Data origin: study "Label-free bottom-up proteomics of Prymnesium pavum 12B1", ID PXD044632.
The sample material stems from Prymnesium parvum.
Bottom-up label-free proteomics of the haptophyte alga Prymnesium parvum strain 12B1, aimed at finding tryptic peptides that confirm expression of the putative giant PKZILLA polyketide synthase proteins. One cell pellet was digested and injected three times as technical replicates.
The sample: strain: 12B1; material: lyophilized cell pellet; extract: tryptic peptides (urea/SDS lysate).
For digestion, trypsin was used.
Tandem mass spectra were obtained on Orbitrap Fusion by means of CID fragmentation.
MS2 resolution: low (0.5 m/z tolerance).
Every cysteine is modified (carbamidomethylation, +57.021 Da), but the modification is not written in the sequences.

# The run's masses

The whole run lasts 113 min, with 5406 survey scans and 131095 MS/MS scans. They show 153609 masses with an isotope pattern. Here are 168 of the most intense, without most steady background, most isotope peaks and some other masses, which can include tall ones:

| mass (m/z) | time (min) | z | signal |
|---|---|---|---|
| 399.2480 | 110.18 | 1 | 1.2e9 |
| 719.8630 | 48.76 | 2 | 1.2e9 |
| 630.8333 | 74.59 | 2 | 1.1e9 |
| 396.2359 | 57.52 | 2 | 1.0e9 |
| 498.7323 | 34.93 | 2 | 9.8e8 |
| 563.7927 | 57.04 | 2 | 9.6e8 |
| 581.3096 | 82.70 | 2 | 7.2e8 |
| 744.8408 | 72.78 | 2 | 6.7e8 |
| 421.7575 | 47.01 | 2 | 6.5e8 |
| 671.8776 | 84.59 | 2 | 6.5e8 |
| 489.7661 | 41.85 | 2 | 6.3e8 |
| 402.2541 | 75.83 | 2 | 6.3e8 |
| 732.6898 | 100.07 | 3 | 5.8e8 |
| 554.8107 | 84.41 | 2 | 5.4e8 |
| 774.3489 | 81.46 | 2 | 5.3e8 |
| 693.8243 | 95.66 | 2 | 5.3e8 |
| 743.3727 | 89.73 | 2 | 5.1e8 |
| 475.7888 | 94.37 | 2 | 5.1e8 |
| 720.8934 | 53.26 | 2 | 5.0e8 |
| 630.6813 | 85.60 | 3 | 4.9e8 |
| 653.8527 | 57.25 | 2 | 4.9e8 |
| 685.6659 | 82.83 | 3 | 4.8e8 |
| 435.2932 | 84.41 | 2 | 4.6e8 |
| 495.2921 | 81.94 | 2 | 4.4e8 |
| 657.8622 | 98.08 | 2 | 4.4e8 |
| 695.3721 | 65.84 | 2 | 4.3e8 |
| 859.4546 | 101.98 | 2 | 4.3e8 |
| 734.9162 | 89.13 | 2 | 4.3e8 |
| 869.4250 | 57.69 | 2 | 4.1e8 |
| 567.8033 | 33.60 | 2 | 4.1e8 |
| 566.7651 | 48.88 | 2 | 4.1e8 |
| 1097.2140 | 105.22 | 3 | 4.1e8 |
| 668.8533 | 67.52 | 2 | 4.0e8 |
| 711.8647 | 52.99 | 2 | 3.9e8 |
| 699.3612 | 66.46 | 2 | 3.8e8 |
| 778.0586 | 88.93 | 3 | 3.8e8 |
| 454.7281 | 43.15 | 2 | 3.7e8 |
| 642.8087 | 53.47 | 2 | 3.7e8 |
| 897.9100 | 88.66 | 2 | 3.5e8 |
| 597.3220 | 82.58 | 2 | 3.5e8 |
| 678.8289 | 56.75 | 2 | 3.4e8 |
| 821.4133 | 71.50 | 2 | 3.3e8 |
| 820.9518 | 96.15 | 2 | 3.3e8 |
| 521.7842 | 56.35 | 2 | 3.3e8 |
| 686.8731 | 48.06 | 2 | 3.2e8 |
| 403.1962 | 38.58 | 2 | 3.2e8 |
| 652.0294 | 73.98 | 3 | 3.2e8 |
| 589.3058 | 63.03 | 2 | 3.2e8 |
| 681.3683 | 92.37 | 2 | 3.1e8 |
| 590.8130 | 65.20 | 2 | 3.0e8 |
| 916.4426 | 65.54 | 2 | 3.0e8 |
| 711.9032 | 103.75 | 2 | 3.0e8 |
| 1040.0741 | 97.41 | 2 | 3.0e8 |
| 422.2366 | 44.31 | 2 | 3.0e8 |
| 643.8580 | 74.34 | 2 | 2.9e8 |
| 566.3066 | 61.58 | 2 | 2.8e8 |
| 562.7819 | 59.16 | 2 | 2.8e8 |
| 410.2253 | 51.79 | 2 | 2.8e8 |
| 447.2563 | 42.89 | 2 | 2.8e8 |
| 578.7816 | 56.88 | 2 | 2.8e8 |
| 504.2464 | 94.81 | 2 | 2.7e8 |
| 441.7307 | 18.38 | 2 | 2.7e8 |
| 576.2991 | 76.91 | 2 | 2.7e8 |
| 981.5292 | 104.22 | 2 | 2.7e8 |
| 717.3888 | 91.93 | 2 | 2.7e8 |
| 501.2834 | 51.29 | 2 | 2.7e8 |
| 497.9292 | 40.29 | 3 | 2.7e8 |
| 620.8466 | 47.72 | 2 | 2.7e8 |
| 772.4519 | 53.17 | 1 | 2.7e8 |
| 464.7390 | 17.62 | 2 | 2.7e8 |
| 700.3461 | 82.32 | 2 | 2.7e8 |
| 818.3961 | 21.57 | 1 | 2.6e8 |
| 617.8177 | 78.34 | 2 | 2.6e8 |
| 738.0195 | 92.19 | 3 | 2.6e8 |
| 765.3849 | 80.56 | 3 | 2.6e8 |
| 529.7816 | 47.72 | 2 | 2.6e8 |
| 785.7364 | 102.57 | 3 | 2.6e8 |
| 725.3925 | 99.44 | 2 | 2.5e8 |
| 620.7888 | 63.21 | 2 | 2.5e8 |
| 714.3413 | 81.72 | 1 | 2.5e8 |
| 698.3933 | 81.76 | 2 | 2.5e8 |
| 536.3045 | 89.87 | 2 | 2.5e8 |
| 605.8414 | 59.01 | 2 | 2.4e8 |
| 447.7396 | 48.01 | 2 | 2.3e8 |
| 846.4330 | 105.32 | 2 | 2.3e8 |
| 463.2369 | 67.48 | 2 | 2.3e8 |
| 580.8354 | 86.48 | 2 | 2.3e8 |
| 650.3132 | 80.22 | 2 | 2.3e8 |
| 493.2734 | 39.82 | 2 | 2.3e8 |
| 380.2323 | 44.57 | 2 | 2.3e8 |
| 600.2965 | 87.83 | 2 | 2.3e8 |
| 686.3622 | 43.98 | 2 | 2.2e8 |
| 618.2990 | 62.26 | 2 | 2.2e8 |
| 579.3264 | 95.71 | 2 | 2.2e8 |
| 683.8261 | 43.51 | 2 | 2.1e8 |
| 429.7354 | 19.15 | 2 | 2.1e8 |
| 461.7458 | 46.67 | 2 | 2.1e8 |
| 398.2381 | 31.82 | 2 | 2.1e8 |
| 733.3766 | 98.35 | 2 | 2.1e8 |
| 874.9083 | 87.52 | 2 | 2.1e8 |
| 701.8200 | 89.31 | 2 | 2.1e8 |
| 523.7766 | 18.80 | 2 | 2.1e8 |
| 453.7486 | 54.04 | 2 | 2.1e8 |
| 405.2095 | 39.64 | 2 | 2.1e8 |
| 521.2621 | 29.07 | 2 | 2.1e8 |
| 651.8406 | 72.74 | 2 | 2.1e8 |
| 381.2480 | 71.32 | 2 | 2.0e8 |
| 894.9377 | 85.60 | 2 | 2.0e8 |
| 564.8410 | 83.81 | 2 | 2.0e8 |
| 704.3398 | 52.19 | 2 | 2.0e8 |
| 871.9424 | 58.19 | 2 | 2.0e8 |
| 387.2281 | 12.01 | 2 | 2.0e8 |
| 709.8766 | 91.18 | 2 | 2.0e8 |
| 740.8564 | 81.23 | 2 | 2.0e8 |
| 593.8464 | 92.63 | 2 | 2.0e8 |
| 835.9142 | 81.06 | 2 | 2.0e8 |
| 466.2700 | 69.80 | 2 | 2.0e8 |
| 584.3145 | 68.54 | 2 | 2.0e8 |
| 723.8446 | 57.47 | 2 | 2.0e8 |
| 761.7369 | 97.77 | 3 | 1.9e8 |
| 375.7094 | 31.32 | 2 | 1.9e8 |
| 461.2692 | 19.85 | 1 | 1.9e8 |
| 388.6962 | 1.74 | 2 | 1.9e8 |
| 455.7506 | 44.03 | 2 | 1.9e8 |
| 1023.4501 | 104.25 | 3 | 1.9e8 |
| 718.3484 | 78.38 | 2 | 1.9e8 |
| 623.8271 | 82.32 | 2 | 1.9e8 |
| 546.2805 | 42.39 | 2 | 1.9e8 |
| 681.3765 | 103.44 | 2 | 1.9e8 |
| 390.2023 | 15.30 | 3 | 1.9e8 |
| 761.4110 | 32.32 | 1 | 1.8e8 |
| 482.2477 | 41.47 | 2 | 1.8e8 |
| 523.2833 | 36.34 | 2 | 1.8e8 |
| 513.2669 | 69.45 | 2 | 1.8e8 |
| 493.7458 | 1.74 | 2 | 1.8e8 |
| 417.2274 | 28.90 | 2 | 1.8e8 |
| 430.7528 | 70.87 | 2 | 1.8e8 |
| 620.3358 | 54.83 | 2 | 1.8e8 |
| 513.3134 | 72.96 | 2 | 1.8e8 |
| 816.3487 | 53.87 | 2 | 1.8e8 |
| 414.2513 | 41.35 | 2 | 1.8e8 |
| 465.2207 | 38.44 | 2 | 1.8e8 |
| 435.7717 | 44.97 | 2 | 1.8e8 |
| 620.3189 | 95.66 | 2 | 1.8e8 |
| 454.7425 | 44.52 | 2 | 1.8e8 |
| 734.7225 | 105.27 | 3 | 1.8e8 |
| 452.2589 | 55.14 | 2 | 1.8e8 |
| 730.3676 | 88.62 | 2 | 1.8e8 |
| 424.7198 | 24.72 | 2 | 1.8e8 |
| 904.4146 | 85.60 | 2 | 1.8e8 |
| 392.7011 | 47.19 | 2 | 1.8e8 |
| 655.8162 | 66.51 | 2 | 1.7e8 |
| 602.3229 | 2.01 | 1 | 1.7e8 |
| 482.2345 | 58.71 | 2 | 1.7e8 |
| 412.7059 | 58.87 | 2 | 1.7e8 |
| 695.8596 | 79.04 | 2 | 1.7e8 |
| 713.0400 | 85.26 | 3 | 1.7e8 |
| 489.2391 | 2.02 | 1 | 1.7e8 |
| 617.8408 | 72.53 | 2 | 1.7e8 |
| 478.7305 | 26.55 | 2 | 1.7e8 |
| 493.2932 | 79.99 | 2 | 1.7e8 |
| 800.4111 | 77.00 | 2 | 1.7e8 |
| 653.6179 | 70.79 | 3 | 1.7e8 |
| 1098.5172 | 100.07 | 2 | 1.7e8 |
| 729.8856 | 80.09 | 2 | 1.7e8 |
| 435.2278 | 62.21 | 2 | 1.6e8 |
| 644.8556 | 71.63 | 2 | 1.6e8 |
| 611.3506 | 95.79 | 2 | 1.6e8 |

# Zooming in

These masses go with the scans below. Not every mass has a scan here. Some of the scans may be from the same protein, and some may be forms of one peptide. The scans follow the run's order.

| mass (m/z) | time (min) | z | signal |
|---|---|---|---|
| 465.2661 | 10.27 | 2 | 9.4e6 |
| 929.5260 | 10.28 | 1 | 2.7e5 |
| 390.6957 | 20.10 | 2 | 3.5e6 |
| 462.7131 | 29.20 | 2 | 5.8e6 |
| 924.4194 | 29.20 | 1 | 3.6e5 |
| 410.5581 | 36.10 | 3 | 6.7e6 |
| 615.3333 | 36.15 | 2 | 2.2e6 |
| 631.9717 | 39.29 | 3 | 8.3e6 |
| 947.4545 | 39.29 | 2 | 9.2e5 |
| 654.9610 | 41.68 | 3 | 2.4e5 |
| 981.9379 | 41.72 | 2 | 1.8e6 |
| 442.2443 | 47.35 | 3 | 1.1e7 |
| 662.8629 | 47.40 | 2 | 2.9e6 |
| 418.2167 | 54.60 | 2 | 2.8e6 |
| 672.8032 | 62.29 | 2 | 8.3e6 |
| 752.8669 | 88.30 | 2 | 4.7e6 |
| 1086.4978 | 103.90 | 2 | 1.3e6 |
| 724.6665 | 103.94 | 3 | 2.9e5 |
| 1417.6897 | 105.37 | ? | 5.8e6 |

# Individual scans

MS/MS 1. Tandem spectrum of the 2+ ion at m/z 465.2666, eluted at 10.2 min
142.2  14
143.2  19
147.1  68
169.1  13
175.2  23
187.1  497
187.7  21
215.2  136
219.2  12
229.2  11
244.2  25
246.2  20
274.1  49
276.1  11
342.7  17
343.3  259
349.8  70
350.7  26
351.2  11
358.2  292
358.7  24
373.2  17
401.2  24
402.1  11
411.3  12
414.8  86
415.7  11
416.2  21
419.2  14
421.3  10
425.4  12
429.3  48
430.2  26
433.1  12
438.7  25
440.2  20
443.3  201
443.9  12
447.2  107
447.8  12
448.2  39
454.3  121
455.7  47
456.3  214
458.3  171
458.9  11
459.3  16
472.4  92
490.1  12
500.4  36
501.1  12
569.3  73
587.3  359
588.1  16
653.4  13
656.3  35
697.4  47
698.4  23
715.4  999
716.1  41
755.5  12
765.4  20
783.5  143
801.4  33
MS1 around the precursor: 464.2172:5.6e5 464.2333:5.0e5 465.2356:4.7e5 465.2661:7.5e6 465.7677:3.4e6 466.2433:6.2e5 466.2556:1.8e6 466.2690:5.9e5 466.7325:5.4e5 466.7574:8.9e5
Candidate peptides:
1. TIKDEPVK [99%]
From: peptidylprolyl isomerase (AB1Y20_004552, A0AB34IYF0)
Explained peaks:
142.2  14 = none
143.2  19 = none
147.1  68 = y1
169.1  13 = none
175.2  23 = none
187.1  497 = a2
187.7  21 = none
215.2  136 = b2
219.2  12 = none
229.2  11 = none
244.2  25 = none
246.2  20 = y2
274.1  49 = none
276.1  11 = none
342.7  17 = none
343.3  259 = y3 or b3
349.8  70 = none
350.7  26 = none
351.2  11 = none
358.2  292 = y6++
358.7  24 = none
373.2  17 = none
401.2  24 = none
402.1  11 = none
411.3  12 = none
414.8  86 = y7++
415.7  11 = none
416.2  21 = none
419.2  14 = none
421.3  10 = none
425.4  12 = none
429.3  48 = none
430.2  26 = none
433.1  12 = none
438.7  25 = none
440.2  20 = none
443.3  201 = none
443.9  12 = none
447.2  107 = none
447.8  12 = none
448.2  39 = none
454.3  121 = y4-H2O
455.7  47 = none
456.3  214 = parent-H2O++
458.3  171 = b4
458.9  11 = none
459.3  16 = none
472.4  92 = y4
490.1  12 = none
500.4  36 = none
501.1  12 = none
569.3  73 = none
587.3  359 = y5
588.1  16 = none
653.4  13 = none
656.3  35 = a6
697.4  47 = y6-H2O
698.4  23 = none
715.4  999 = y6
716.1  41 = none
755.5  12 = none
765.4  20 = b7-H2O
783.5  143 = b7
801.4  33 = none

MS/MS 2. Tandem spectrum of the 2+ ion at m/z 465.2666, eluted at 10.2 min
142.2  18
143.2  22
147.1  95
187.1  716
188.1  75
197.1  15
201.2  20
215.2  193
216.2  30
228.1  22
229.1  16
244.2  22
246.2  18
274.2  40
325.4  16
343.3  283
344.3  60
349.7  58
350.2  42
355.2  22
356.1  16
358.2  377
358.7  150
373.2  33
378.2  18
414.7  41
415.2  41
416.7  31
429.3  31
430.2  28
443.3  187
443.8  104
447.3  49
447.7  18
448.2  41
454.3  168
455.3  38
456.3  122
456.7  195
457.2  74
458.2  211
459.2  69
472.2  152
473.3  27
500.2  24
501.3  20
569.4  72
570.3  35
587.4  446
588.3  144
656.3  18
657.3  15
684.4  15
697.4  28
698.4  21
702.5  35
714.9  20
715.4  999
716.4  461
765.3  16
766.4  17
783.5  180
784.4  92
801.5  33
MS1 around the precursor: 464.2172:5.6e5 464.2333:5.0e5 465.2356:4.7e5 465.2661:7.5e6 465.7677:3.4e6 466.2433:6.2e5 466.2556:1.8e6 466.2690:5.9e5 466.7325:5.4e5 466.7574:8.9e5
The same precursor as scan 1 and at about the same time. The peaks in common include that scan's b4, b7, y1, y2, y4, y5, y6 and y6++.
Candidate peptides:
1. TIKDEPVK [99%]
From: peptidylprolyl isomerase (AB1Y20_004552, A0AB34IYF0)
Explained peaks:
142.2  18 = none
143.2  22 = none
147.1  95 = y1
187.1  716 = a2
188.1  75 = none
197.1  15 = none
201.2  20 = none
215.2  193 = b2
216.2  30 = none
228.1  22 = none
229.1  16 = none
244.2  22 = none
246.2  18 = y2
274.2  40 = none
325.4  16 = none
343.3  283 = y3 or b3
344.3  60 = none
349.7  58 = none
350.2  42 = none
355.2  22 = none
356.1  16 = none
358.2  377 = y6++
358.7  150 = none
373.2  33 = none
378.2  18 = none
414.7  41 = none
415.2  41 = none
416.7  31 = none
429.3  31 = none
430.2  28 = none
443.3  187 = none
443.8  104 = none
447.3  49 = none
447.7  18 = none
448.2  41 = none
454.3  168 = y4-H2O
455.3  38 = none
456.3  122 = parent-H2O++
456.7  195 = none
457.2  74 = none
458.2  211 = b4
459.2  69 = b4 iso1
472.2  152 = y4
473.3  27 = y4 iso1
500.2  24 = none
501.3  20 = none
569.4  72 = none
570.3  35 = none
587.4  446 = y5
588.3  144 = y5 iso1
656.3  18 = none
657.3  15 = none
684.4  15 = b6
697.4  28 = y6-H2O
698.4  21 = none
702.5  35 = none
714.9  20 = none
715.4  999 = y6
716.4  461 = y6 iso1
765.3  16 = none
766.4  17 = none
783.5  180 = b7
784.4  92 = b7 iso1
801.5  33 = none

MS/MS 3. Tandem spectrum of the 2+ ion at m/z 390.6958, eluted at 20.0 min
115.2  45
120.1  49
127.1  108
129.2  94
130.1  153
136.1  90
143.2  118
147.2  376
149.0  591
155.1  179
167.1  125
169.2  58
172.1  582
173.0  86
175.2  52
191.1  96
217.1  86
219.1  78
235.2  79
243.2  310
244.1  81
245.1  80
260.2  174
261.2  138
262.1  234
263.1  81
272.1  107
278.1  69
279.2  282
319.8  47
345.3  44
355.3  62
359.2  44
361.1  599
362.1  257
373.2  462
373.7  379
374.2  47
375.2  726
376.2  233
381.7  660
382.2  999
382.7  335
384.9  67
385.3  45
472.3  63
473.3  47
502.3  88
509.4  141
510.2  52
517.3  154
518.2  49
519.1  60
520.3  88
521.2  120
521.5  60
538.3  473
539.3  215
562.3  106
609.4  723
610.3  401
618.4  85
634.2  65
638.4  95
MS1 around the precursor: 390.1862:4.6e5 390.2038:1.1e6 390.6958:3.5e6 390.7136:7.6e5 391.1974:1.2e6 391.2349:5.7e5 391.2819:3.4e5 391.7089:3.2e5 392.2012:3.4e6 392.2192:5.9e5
Candidate peptides:
1. GNAYLDK [99%]
From: peptidylprolyl isomerase (AB1Y20_004552, A0AB34IYF0)
Explained peaks:
115.2  45 = none
120.1  49 = none
127.1  108 = none
129.2  94 = y1-H2O
130.1  153 = y1-NH3
136.1  90 = imm(Y)
143.2  118 = none
147.2  376 = y1
149.0  591 = none
155.1  179 = b2-NH3
167.1  125 = none
169.2  58 = none
172.1  582 = b2
173.0  86 = none
175.2  52 = none
191.1  96 = none
217.1  86 = none
219.1  78 = none
235.2  79 = none
243.2  310 = b3
244.1  81 = none
245.1  80 = none
260.2  174 = none
261.2  138 = none
262.1  234 = y2
263.1  81 = none
272.1  107 = none
278.1  69 = none
279.2  282 = none
319.8  47 = none
345.3  44 = none
355.3  62 = none
359.2  44 = none
361.1  599 = none
362.1  257 = none
373.2  462 = none
373.7  379 = none
374.2  47 = none
375.2  726 = y3
376.2  233 = y3 iso1
381.7  660 = parent-H2O++
382.2  999 = none
382.7  335 = none
384.9  67 = none
385.3  45 = none
472.3  63 = none
473.3  47 = none
502.3  88 = none
509.4  141 = none
510.2  52 = none
517.3  154 = none
518.2  49 = none
519.1  60 = b5
520.3  88 = y4-H2O
521.2  120 = none
521.5  60 = none
538.3  473 = y4
539.3  215 = y4 iso1
562.3  106 = none
609.4  723 = y5
610.3  401 = none
618.4  85 = none
634.2  65 = b6
638.4  95 = none

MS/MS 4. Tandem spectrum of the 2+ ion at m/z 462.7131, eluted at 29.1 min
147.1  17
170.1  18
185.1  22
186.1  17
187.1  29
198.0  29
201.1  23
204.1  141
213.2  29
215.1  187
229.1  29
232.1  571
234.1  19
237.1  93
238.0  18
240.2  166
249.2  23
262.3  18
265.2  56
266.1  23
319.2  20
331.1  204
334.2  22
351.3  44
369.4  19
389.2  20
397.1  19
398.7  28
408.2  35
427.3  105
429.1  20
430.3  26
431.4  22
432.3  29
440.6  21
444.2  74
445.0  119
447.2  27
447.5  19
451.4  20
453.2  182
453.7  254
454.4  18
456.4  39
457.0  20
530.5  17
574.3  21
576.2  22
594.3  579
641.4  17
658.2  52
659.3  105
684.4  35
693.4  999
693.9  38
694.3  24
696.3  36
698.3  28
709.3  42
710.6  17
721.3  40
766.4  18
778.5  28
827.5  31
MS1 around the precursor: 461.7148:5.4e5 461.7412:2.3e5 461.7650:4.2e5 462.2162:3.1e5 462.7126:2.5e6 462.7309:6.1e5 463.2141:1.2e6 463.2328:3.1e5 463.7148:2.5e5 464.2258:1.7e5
Candidate peptides:
1. ACVEGGFGK [99%]
From: Chalcone isomerase domain-containing protein (AB1Y20_022350, A0AB34JJA0)
Explained peaks:
147.1  17 = y1
170.1  18 = none
185.1  22 = none
186.1  17 = none
187.1  29 = y2-NH3
198.0  29 = none
201.1  23 = none
204.1  141 = a2 or y2
213.2  29 = none
215.1  187 = b2-NH3
229.1  29 = none
232.1  571 = b2
234.1  19 = none
237.1  93 = none
238.0  18 = none
240.2  166 = none
249.2  23 = none
262.3  18 = none
265.2  56 = none
266.1  23 = none
319.2  20 = none
331.1  204 = b3
334.2  22 = y3-NH3
351.3  44 = y3
369.4  19 = none
389.2  20 = none
397.1  19 = none
398.7  28 = none
408.2  35 = y4
427.3  105 = y8++
429.1  20 = none
430.3  26 = none
431.4  22 = none
432.3  29 = none
440.6  21 = none
444.2  74 = none
445.0  119 = none
447.2  27 = none
447.5  19 = none
451.4  20 = none
453.2  182 = none
453.7  254 = parent-H2O++
454.4  18 = none
456.4  39 = none
457.0  20 = none
530.5  17 = none
574.3  21 = b6
576.2  22 = y6-H2O
594.3  579 = y6
641.4  17 = none
658.2  52 = none
659.3  105 = none
684.4  35 = none
693.4  999 = y7
693.9  38 = none
694.3  24 = none
696.3  36 = none
698.3  28 = none
709.3  42 = none
710.6  17 = none
721.3  40 = b7
766.4  18 = none
778.5  28 = b8
827.5  31 = none

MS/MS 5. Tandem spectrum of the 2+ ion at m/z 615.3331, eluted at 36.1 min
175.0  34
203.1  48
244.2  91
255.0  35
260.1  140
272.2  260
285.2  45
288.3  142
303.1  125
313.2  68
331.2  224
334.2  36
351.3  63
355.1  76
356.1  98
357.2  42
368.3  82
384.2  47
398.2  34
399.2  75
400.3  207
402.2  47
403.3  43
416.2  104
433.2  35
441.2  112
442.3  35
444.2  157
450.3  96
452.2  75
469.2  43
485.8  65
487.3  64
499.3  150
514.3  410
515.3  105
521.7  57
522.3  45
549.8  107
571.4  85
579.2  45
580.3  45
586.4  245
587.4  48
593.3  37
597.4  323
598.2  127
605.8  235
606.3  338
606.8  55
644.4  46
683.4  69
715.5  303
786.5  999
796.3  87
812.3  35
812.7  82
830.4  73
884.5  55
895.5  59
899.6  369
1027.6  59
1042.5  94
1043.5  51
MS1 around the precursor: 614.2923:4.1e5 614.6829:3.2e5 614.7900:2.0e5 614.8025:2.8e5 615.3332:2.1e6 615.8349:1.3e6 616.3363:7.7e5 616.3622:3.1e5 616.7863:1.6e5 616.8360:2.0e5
Candidate peptides:
1. MAGAIAESVKPR [99%]
From: Chalcone isomerase domain-containing protein (AB1Y20_022350, A0AB34JJA0)
Explained peaks:
175.0  34 = none
203.1  48 = b2
244.2  91 = none
255.0  35 = none
260.1  140 = b3
272.2  260 = y2
285.2  45 = none
288.3  142 = none
303.1  125 = a4
313.2  68 = b4-H2O
331.2  224 = b4
334.2  36 = none
351.3  63 = none
355.1  76 = none
356.1  98 = none
357.2  42 = none
368.3  82 = none
384.2  47 = none
398.2  34 = none
399.2  75 = none
400.3  207 = y3
402.2  47 = none
403.3  43 = none
416.2  104 = a5
433.2  35 = none
441.2  112 = none
442.3  35 = none
444.2  157 = b5
450.3  96 = y8++
452.2  75 = none
469.2  43 = none
485.8  65 = none
487.3  64 = a6
499.3  150 = y4
514.3  410 = y10++
515.3  105 = none
521.7  57 = none
522.3  45 = none
549.8  107 = y11++
571.4  85 = none
579.2  45 = none
580.3  45 = none
586.4  245 = y5
587.4  48 = y5 iso1
593.3  37 = none
597.4  323 = none
598.2  127 = none
605.8  235 = none
606.3  338 = parent-H2O++
606.8  55 = none
644.4  46 = b7
683.4  69 = none
715.5  303 = y6
786.5  999 = y7
796.3  87 = none
812.3  35 = none
812.7  82 = none
830.4  73 = b9
884.5  55 = none
895.5  59 = none
899.6  369 = y8
1027.6  59 = none
1042.5  94 = none
1043.5  51 = none

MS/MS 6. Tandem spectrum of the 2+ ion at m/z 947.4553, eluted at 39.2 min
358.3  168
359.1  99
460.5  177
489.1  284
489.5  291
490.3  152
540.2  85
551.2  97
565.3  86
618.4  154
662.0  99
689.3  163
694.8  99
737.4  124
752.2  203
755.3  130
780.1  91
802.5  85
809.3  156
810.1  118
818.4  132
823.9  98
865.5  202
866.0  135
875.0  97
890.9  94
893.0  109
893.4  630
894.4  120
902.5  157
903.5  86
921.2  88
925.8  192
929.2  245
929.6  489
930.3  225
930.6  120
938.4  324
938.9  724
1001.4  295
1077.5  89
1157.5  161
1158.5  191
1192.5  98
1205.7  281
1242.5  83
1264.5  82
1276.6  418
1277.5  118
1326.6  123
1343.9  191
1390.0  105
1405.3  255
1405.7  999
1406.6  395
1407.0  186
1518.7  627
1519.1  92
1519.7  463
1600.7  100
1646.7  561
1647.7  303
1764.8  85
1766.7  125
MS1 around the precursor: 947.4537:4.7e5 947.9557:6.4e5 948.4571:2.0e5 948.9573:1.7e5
Candidate peptides:
1. IYNCGERPSQAEIQTK [99%]
From: peptidylprolyl isomerase (AB1Y20_004552, A0AB34IYF0)
Explained peaks:
358.3  168 = y3-H2O
359.1  99 = none
460.5  177 = none
489.1  284 = none
489.5  291 = y4
490.3  152 = none
540.2  85 = none
551.2  97 = b4
565.3  86 = none
618.4  154 = y5
662.0  99 = none
689.3  163 = y6
694.8  99 = none
737.4  124 = b6
752.2  203 = none
755.3  130 = none
780.1  91 = none
802.5  85 = none
809.3  156 = none
810.1  118 = none
818.4  132 = none
823.9  98 = none
865.5  202 = a7
866.0  135 = none
875.0  97 = none
890.9  94 = y15++
893.0  109 = none
893.4  630 = b7
894.4  120 = b7 iso1
902.5  157 = none
903.5  86 = none
921.2  88 = none
925.8  192 = none
929.2  245 = none
929.6  489 = none
930.3  225 = none
930.6  120 = none
938.4  324 = none
938.9  724 = parent-H2O++
1001.4  295 = y9
1077.5  89 = b9
1157.5  161 = y10
1158.5  191 = none
1192.5  98 = none
1205.7  281 = b10
1242.5  83 = none
1264.5  82 = none
1276.6  418 = b11
1277.5  118 = b11 iso1
1326.6  123 = y12-NH3
1343.9  191 = y12
1390.0  105 = none
1405.3  255 = none
1405.7  999 = b12
1406.6  395 = b12 iso1
1407.0  186 = none
1518.7  627 = b13
1519.1  92 = none
1519.7  463 = none
1600.7  100 = y14-NH3
1646.7  561 = b14
1647.7  303 = b14 iso1
1764.8  85 = none
1766.7  125 = none

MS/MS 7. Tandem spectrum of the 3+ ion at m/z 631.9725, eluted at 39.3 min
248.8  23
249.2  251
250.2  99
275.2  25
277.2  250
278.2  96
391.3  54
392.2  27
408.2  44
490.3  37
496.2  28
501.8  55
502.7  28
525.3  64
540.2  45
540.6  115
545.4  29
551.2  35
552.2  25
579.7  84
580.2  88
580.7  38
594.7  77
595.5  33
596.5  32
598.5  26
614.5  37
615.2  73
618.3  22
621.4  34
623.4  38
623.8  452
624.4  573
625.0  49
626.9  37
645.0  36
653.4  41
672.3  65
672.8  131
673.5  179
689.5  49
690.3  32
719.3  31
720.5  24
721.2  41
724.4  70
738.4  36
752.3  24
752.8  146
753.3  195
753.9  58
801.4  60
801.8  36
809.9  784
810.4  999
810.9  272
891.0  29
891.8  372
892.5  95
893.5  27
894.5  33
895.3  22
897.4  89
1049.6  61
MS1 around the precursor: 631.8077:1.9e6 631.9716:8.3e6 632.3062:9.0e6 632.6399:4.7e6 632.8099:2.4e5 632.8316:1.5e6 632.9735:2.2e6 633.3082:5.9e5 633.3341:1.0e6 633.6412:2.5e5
Same neutral mass as scan 6, in a different charge state and at about the same time. The peaks in common include scan 6's b4, y5, y6 and y15++.
Candidate peptides:
1. IYNCGERPSQAEIQTK [99%]
From: peptidylprolyl isomerase (AB1Y20_004552, A0AB34IYF0)
Explained peaks:
248.8  23 = none
249.2  251 = a2
250.2  99 = none
275.2  25 = none
277.2  250 = b2
278.2  96 = none
391.3  54 = b3
392.2  27 = none
408.2  44 = none
490.3  37 = none
496.2  28 = none
501.8  55 = none
502.7  28 = none
525.3  64 = none
540.2  45 = none
540.6  115 = none
545.4  29 = none
551.2  35 = b4
552.2  25 = none
579.7  84 = y10++
580.2  88 = a5
580.7  38 = none
594.7  77 = none
595.5  33 = none
596.5  32 = none
598.5  26 = none
614.5  37 = none
615.2  73 = none
618.3  22 = y5
621.4  34 = none
623.4  38 = none
623.8  452 = none
624.4  573 = none
625.0  49 = none
626.9  37 = none
645.0  36 = none
653.4  41 = none
672.3  65 = none
672.8  131 = y12++
673.5  179 = none
689.5  49 = y6
690.3  32 = none
719.3  31 = b6-H2O
720.5  24 = none
721.2  41 = none
724.4  70 = none
738.4  36 = none
752.3  24 = none
752.8  146 = y13++
753.3  195 = none
753.9  58 = none
801.4  60 = none
801.8  36 = none
809.9  784 = y14++
810.4  999 = none
810.9  272 = none
891.0  29 = y15++
891.8  372 = none
892.5  95 = none
893.5  27 = none
894.5  33 = none
895.3  22 = none
897.4  89 = none
1049.6  61 = none

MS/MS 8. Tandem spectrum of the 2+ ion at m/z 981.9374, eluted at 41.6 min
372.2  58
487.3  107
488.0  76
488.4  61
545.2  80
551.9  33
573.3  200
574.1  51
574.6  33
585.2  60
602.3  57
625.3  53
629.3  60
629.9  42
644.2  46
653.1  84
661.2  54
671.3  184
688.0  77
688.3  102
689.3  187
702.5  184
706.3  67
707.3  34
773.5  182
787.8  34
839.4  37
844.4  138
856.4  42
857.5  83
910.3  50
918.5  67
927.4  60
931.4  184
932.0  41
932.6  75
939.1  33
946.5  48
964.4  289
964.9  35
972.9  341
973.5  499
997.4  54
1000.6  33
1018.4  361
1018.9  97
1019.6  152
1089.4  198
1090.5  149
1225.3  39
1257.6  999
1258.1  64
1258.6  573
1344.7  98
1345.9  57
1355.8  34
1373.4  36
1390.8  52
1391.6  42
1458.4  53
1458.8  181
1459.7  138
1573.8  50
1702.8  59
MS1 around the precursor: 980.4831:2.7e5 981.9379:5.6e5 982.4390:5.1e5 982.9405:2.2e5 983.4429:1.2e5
Candidate peptides:
1. QFGGDGGSPAASSAAEGSGGAPK [99%]
From: Transcriptional regulator (AB1Y20_019325, A0AB34JRF7)
Explained peaks:
372.2  58 = none
487.3  107 = b5-H2O
488.0  76 = none
488.4  61 = none
545.2  80 = b6-NH3
551.9  33 = none
573.3  200 = y7
574.1  51 = y7 iso1
574.6  33 = none
585.2  60 = none
602.3  57 = b7-NH3
625.3  53 = none
629.3  60 = y15++
629.9  42 = none
644.2  46 = none
653.1  84 = none
661.2  54 = none
671.3  184 = none
688.0  77 = none
688.3  102 = b8-H2O
689.3  187 = b8-NH3
702.5  184 = y8
706.3  67 = b8
707.3  34 = b8 iso1
773.5  182 = y9
787.8  34 = none
839.4  37 = none
844.4  138 = y10
856.4  42 = b10-H2O
857.5  83 = b10-NH3
910.3  50 = none
918.5  67 = none
927.4  60 = b11-H2O
931.4  184 = y11
932.0  41 = none
932.6  75 = none
939.1  33 = none
946.5  48 = none
964.4  289 = none
964.9  35 = none
972.9  341 = parent-H2O++
973.5  499 = none
997.4  54 = none
1000.6  33 = y12-H2O
1018.4  361 = y12
1018.9  97 = none
1019.6  152 = none
1089.4  198 = y13
1090.5  149 = y13 iso1
1225.3  39 = none
1257.6  999 = y15
1258.1  64 = none
1258.6  573 = none
1344.7  98 = y16
1345.9  57 = y16 iso1
1355.8  34 = none
1373.4  36 = none
1390.8  52 = b16
1391.6  42 = none
1458.4  53 = none
1458.8  181 = y18
1459.7  138 = y18 iso1
1573.8  50 = none
1702.8  59 = b21-NH3

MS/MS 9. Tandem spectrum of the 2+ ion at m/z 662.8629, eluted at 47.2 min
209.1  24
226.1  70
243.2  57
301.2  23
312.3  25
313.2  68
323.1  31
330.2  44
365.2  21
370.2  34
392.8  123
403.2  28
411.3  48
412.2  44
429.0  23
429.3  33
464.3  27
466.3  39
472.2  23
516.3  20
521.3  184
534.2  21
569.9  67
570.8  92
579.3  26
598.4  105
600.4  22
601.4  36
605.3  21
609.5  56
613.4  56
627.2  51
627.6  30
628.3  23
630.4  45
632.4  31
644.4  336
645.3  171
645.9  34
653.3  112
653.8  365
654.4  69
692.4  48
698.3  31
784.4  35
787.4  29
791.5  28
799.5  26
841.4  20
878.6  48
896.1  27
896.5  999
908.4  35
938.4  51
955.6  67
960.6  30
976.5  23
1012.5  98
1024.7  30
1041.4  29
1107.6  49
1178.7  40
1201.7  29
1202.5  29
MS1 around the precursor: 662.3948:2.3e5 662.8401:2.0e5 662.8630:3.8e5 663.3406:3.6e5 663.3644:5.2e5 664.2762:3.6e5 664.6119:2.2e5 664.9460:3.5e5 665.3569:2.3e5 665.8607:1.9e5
Candidate peptides:
1. VSNKPGYITFAK [99%]
From: peptidylprolyl isomerase (AB1Y20_004552, A0AB34IYF0)
Explained peaks:
209.1  24 = none
226.1  70 = none
243.2  57 = none
301.2  23 = b3
312.3  25 = none
313.2  68 = none
323.1  31 = none
330.2  44 = none
365.2  21 = y3
370.2  34 = none
392.8  123 = none
403.2  28 = none
411.3  48 = b4-H2O
412.2  44 = none
429.0  23 = none
429.3  33 = b4
464.3  27 = none
466.3  39 = y4
472.2  23 = none
516.3  20 = none
521.3  184 = none
534.2  21 = none
569.9  67 = none
570.8  92 = none
579.3  26 = y5
598.4  105 = none
600.4  22 = none
601.4  36 = none
605.3  21 = none
609.5  56 = none
613.4  56 = none
627.2  51 = none
627.6  30 = none
628.3  23 = none
630.4  45 = none
632.4  31 = none
644.4  336 = none
645.3  171 = none
645.9  34 = none
653.3  112 = none
653.8  365 = parent-H2O++
654.4  69 = none
692.4  48 = none
698.3  31 = none
784.4  35 = none
787.4  29 = none
791.5  28 = none
799.5  26 = y7
841.4  20 = none
878.6  48 = y8-H2O
896.1  27 = none
896.5  999 = y8
908.4  35 = none
938.4  51 = none
955.6  67 = none
960.6  30 = b9
976.5  23 = none
1012.5  98 = none
1024.7  30 = y9
1041.4  29 = none
1107.6  49 = b10
1178.7  40 = b11
1201.7  29 = none
1202.5  29 = none

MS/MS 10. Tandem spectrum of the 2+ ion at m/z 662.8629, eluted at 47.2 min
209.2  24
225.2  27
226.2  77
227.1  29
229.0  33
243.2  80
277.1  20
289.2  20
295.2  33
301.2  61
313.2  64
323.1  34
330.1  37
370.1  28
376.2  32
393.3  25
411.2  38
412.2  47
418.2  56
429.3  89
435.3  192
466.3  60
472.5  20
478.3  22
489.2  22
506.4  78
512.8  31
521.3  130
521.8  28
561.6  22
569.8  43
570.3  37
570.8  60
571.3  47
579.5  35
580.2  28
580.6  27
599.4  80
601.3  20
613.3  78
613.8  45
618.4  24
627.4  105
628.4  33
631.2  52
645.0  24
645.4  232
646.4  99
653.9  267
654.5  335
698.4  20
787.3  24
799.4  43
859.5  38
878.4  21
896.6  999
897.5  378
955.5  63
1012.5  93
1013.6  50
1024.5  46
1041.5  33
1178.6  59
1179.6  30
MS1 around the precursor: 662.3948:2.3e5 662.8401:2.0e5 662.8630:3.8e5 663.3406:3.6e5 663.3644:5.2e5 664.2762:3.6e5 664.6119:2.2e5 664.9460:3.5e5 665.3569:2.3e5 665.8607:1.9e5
The same precursor as scan 9 and at about the same time. Recurring here: that scan's b3, b4, y4, y5, y7 and y8.
Candidate peptides:
1. VSNKPGYITFAK [99%]
From: peptidylprolyl isomerase (AB1Y20_004552, A0AB34IYF0)
Explained peaks:
209.2  24 = none
225.2  27 = none
226.2  77 = none
227.1  29 = none
229.0  33 = none
243.2  80 = none
277.1  20 = none
289.2  20 = none
295.2  33 = none
301.2  61 = b3
313.2  64 = none
323.1  34 = none
330.1  37 = none
370.1  28 = none
376.2  32 = none
393.3  25 = none
411.2  38 = b4-H2O
412.2  47 = b4-NH3
418.2  56 = none
429.3  89 = b4
435.3  192 = none
466.3  60 = y4
472.5  20 = none
478.3  22 = none
489.2  22 = none
506.4  78 = none
512.8  31 = y9++
521.3  130 = none
521.8  28 = none
561.6  22 = none
569.8  43 = none
570.3  37 = none
570.8  60 = none
571.3  47 = none
579.5  35 = y5
580.2  28 = none
580.6  27 = none
599.4  80 = none
601.3  20 = none
613.3  78 = none
613.8  45 = none
618.4  24 = none
627.4  105 = none
628.4  33 = none
631.2  52 = none
645.0  24 = none
645.4  232 = none
646.4  99 = none
653.9  267 = parent-H2O++
654.5  335 = none
698.4  20 = none
787.3  24 = none
799.4  43 = y7
859.5  38 = b8
878.4  21 = y8-H2O
896.6  999 = y8
897.5  378 = y8 iso1
955.5  63 = none
1012.5  93 = none
1013.6  50 = none
1024.5  46 = none
1041.5  33 = none
1178.6  59 = none
1179.6  30 = none

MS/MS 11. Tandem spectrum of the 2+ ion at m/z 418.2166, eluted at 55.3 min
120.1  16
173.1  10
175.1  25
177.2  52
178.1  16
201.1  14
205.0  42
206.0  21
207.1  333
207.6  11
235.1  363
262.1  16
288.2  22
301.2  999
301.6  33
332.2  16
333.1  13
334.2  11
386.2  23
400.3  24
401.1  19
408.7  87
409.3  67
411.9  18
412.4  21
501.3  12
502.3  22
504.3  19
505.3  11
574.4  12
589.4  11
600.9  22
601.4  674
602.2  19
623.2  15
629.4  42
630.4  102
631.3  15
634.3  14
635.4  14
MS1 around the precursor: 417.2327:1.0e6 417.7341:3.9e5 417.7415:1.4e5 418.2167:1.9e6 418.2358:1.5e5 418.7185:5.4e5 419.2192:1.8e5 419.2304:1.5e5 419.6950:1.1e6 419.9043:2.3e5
Candidate peptides:
1. SFPELSR [90%]
From: peptidylprolyl isomerase (AB1Y20_004552, A0AB34IYF0)
Explained peaks:
120.1  16 = none
173.1  10 = none
175.1  25 = y1
177.2  52 = none
178.1  16 = none
201.1  14 = none
205.0  42 = none
206.0  21 = none
207.1  333 = a2
207.6  11 = none
235.1  363 = b2
262.1  16 = none
288.2  22 = none
301.2  999 = y5++
301.6  33 = none
332.2  16 = none
333.1  13 = none
334.2  11 = none
386.2  23 = none
400.3  24 = none
401.1  19 = none
408.7  87 = parent-H2O++
409.3  67 = none
411.9  18 = none
412.4  21 = none
501.3  12 = none
502.3  22 = none
504.3  19 = none
505.3  11 = none
574.4  12 = none
589.4  11 = none
600.9  22 = none
601.4  674 = y5
602.2  19 = y5 iso1
623.2  15 = none
629.4  42 = none
630.4  102 = none
631.3  15 = none
634.3  14 = none
635.4  14 = none

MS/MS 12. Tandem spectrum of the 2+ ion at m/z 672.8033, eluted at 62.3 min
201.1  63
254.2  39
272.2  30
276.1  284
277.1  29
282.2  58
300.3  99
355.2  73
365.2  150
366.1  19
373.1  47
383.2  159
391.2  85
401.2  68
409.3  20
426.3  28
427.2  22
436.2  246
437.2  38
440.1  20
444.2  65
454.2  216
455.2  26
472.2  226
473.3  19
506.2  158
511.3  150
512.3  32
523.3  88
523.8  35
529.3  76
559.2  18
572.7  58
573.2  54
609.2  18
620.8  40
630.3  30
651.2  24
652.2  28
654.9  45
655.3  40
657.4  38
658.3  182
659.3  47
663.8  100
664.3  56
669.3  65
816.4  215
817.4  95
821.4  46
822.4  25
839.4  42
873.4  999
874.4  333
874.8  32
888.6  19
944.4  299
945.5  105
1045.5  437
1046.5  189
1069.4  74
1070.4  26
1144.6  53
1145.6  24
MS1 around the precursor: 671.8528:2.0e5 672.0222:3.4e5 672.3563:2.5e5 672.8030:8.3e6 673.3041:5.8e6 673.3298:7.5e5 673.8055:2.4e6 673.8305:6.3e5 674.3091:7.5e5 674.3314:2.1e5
Candidate peptides:
1. EAVTAGFYDDTR [99%]
From: peptidylprolyl isomerase (AB1Y20_004552, A0AB34IYF0)
Explained peaks:
201.1  63 = b2
254.2  39 = none
272.2  30 = a3
276.1  284 = y2
277.1  29 = none
282.2  58 = b3-H2O
300.3  99 = b3
355.2  73 = none
365.2  150 = none
366.1  19 = none
373.1  47 = none
383.2  159 = b4-H2O
391.2  85 = y3
401.2  68 = b4
409.3  20 = none
426.3  28 = none
427.2  22 = none
436.2  246 = none
437.2  38 = none
440.1  20 = none
444.2  65 = a5
454.2  216 = b5-H2O
455.2  26 = none
472.2  226 = b5
473.3  19 = b5 iso1
506.2  158 = y4
511.3  150 = b6-H2O
512.3  32 = b6-H2O iso1
523.3  88 = y9++
523.8  35 = none
529.3  76 = b6
559.2  18 = none
572.7  58 = none
573.2  54 = none
609.2  18 = none
620.8  40 = none
630.3  30 = none
651.2  24 = y5-H2O
652.2  28 = y5-NH3
654.9  45 = none
655.3  40 = none
657.4  38 = none
658.3  182 = b7-H2O
659.3  47 = b7-H2O iso1
663.8  100 = parent-H2O++
664.3  56 = none
669.3  65 = y5
816.4  215 = y6
817.4  95 = y6 iso1
821.4  46 = b8-H2O
822.4  25 = b8-H2O iso1
839.4  42 = b8
873.4  999 = y7
874.4  333 = y7 iso1
874.8  32 = none
888.6  19 = none
944.4  299 = y8
945.5  105 = y8 iso1
1045.5  437 = y9
1046.5  189 = y9 iso1
1069.4  74 = b10
1070.4  26 = b10 iso1
1144.6  53 = y10
1145.6  24 = y10 iso1

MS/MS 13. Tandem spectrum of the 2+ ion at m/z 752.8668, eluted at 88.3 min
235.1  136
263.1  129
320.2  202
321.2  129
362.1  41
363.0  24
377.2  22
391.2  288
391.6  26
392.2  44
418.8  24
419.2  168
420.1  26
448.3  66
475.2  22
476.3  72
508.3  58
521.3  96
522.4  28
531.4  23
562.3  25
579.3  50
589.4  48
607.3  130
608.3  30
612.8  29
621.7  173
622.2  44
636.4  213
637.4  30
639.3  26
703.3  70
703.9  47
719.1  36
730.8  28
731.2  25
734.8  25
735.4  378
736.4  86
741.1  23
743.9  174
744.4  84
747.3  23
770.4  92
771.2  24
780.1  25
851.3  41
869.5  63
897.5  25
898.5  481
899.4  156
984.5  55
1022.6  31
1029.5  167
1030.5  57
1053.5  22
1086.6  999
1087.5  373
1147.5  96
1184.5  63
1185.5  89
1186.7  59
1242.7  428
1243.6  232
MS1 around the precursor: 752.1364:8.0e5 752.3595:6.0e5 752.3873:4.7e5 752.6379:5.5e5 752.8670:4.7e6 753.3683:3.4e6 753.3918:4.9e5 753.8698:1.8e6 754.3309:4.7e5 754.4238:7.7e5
Candidate peptides:
1. VYGVGMYVDSLSSK [99%]
From: Chalcone isomerase domain-containing protein (AB1Y20_022350, A0AB34JJA0)
Explained peaks:
235.1  136 = a2
263.1  129 = b2
320.2  202 = b3
321.2  129 = y3
362.1  41 = none
363.0  24 = none
377.2  22 = none
391.2  288 = a4
391.6  26 = none
392.2  44 = none
418.8  24 = none
419.2  168 = b4
420.1  26 = b4 iso1
448.3  66 = a5
475.2  22 = none
476.3  72 = b5
508.3  58 = none
521.3  96 = y5
522.4  28 = y5 iso1
531.4  23 = none
562.3  25 = none
579.3  50 = a6
589.4  48 = b6-H2O
607.3  130 = b6
608.3  30 = b6 iso1
612.8  29 = none
621.7  173 = y12++
622.2  44 = none
636.4  213 = y6
637.4  30 = y6 iso1
639.3  26 = none
703.3  70 = y13++
703.9  47 = none
719.1  36 = none
730.8  28 = none
731.2  25 = none
734.8  25 = none
735.4  378 = y7
736.4  86 = y7 iso1
741.1  23 = none
743.9  174 = parent-H2O++
744.4  84 = none
747.3  23 = none
770.4  92 = b7
771.2  24 = none
780.1  25 = none
851.3  41 = none
869.5  63 = b8
897.5  25 = none
898.5  481 = y8
899.4  156 = y8 iso1
984.5  55 = b9
1022.6  31 = none
1029.5  167 = y9
1030.5  57 = y9 iso1
1053.5  22 = b10-H2O
1086.6  999 = y10
1087.5  373 = y10 iso1
1147.5  96 = none
1184.5  63 = b11
1185.5  89 = y11
1186.7  59 = y11 iso1
1242.7  428 = y12
1243.6  232 = y12 iso1

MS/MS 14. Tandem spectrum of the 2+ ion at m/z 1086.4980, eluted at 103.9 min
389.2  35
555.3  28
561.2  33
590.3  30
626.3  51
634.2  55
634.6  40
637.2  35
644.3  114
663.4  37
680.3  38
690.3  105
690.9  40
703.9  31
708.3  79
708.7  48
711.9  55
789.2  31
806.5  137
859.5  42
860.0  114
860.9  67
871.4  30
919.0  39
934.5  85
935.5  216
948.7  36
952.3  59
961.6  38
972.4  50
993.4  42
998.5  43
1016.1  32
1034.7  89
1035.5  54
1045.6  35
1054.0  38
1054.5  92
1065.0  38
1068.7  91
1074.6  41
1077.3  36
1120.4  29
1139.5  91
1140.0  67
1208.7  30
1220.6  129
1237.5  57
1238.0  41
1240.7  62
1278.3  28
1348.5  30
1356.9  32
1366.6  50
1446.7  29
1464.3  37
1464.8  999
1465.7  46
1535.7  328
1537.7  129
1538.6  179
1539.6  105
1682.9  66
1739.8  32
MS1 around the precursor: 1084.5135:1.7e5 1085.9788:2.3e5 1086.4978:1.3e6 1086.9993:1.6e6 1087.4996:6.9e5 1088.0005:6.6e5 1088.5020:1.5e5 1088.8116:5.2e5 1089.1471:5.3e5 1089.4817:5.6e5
Candidate peptides:
1. LDGM(+15.99)GFAPFGEVEGDGMTVVK [99%]
From: peptidylprolyl isomerase (AB1Y20_004552, A0AB34IYF0)
Explained peaks:
389.2  35 = none
555.3  28 = none
561.2  33 = none
590.3  30 = none
626.3  51 = none
634.2  55 = y6
634.6  40 = none
637.2  35 = b6
644.3  114 = none
663.4  37 = none
680.3  38 = a7
690.3  105 = b7-H2O
690.9  40 = none
703.9  31 = none
708.3  79 = b7
708.7  48 = none
711.9  55 = none
789.2  31 = none
806.5  137 = y8
859.5  42 = none
860.0  114 = none
860.9  67 = none
871.4  30 = none
919.0  39 = none
934.5  85 = b9-H2O
935.5  216 = y9
948.7  36 = none
952.3  59 = b9
961.6  38 = none
972.4  50 = y19++
993.4  42 = none
998.5  43 = none
1016.1  32 = none
1034.7  89 = y10
1035.5  54 = y10 iso1
1045.6  35 = none
1054.0  38 = none
1054.5  92 = none
1065.0  38 = none
1068.7  91 = none
1074.6  41 = none
1077.3  36 = none
1120.4  29 = b11-H2O
1139.5  91 = none
1140.0  67 = none
1208.7  30 = none
1220.6  129 = y12
1237.5  57 = b12
1238.0  41 = none
1240.7  62 = none
1278.3  28 = none
1348.5  30 = b13-H2O
1356.9  32 = none
1366.6  50 = b13
1446.7  29 = y14-H2O
1464.3  37 = none
1464.8  999 = y14
1465.7  46 = y14 iso1
1535.7  328 = y15
1537.7  129 = none
1538.6  179 = b15
1539.6  105 = b15 iso1
1682.9  66 = y16
1739.8  32 = y17

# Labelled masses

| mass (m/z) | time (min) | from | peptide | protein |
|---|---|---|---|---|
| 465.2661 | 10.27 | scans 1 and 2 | TIKDEPVK | peptidylprolyl isomerase (A0AB34IYF0) |
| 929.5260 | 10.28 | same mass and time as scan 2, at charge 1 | TIKDEPVK | peptidylprolyl isomerase (A0AB34IYF0) |
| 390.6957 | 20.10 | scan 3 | GNAYLDK | peptidylprolyl isomerase (A0AB34IYF0) |
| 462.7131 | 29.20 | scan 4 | ACVEGGFGK | Chalcone isomerase domain-containing protein (A0AB34JJA0) |
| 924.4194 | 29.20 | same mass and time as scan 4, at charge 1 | ACVEGGFGK | Chalcone isomerase domain-containing protein (A0AB34JJA0) |
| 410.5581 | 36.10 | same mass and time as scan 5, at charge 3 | MAGAIAESVKPR | Chalcone isomerase domain-containing protein (A0AB34JJA0) |
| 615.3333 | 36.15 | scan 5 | MAGAIAESVKPR | Chalcone isomerase domain-containing protein (A0AB34JJA0) |
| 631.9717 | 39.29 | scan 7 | IYNCGERPSQAEIQTK | peptidylprolyl isomerase (A0AB34IYF0) |
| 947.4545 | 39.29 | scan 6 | IYNCGERPSQAEIQTK | peptidylprolyl isomerase (A0AB34IYF0) |
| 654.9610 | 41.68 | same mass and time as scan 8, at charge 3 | QFGGDGGSPAASSAAEGSGGAPK | Transcriptional regulator (A0AB34JRF7) |
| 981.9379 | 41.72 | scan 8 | QFGGDGGSPAASSAAEGSGGAPK | Transcriptional regulator (A0AB34JRF7) |
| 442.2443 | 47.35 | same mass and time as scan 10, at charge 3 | VSNKPGYITFAK | peptidylprolyl isomerase (A0AB34IYF0) |
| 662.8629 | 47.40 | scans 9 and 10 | VSNKPGYITFAK | peptidylprolyl isomerase (A0AB34IYF0) |
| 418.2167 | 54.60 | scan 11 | SFPELSR | peptidylprolyl isomerase (A0AB34IYF0) |
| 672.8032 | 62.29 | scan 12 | EAVTAGFYDDTR | peptidylprolyl isomerase (A0AB34IYF0) |
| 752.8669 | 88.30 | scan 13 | VYGVGMYVDSLSSK | Chalcone isomerase domain-containing protein (A0AB34JJA0) |
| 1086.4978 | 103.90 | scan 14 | LDGM(+15.99)GFAPFGEVEGDGMTVVK | peptidylprolyl isomerase (A0AB34IYF0) |
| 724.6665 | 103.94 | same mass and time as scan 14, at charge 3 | LDGM(+15.99)GFAPFGEVEGDGMTVVK | peptidylprolyl isomerase (A0AB34IYF0) |
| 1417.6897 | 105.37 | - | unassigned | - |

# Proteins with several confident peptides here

- Scans 1, 2, 3, 6, 7, 9, 10, 11, 12 and 14: 7 peptides of peptidylprolyl isomerase (AB1Y20_004552, A0AB34IYF0). These scans cover residues 50-61, 89-108, 129-149 and 151-180 of its 189 residues.
- Scans 4, 5 and 13: 3 peptides of Chalcone isomerase domain-containing protein (AB1Y20_022350, A0AB34JJA0). These scans cover residues 47-60, 81-89 and 104-115 of its 205 residues.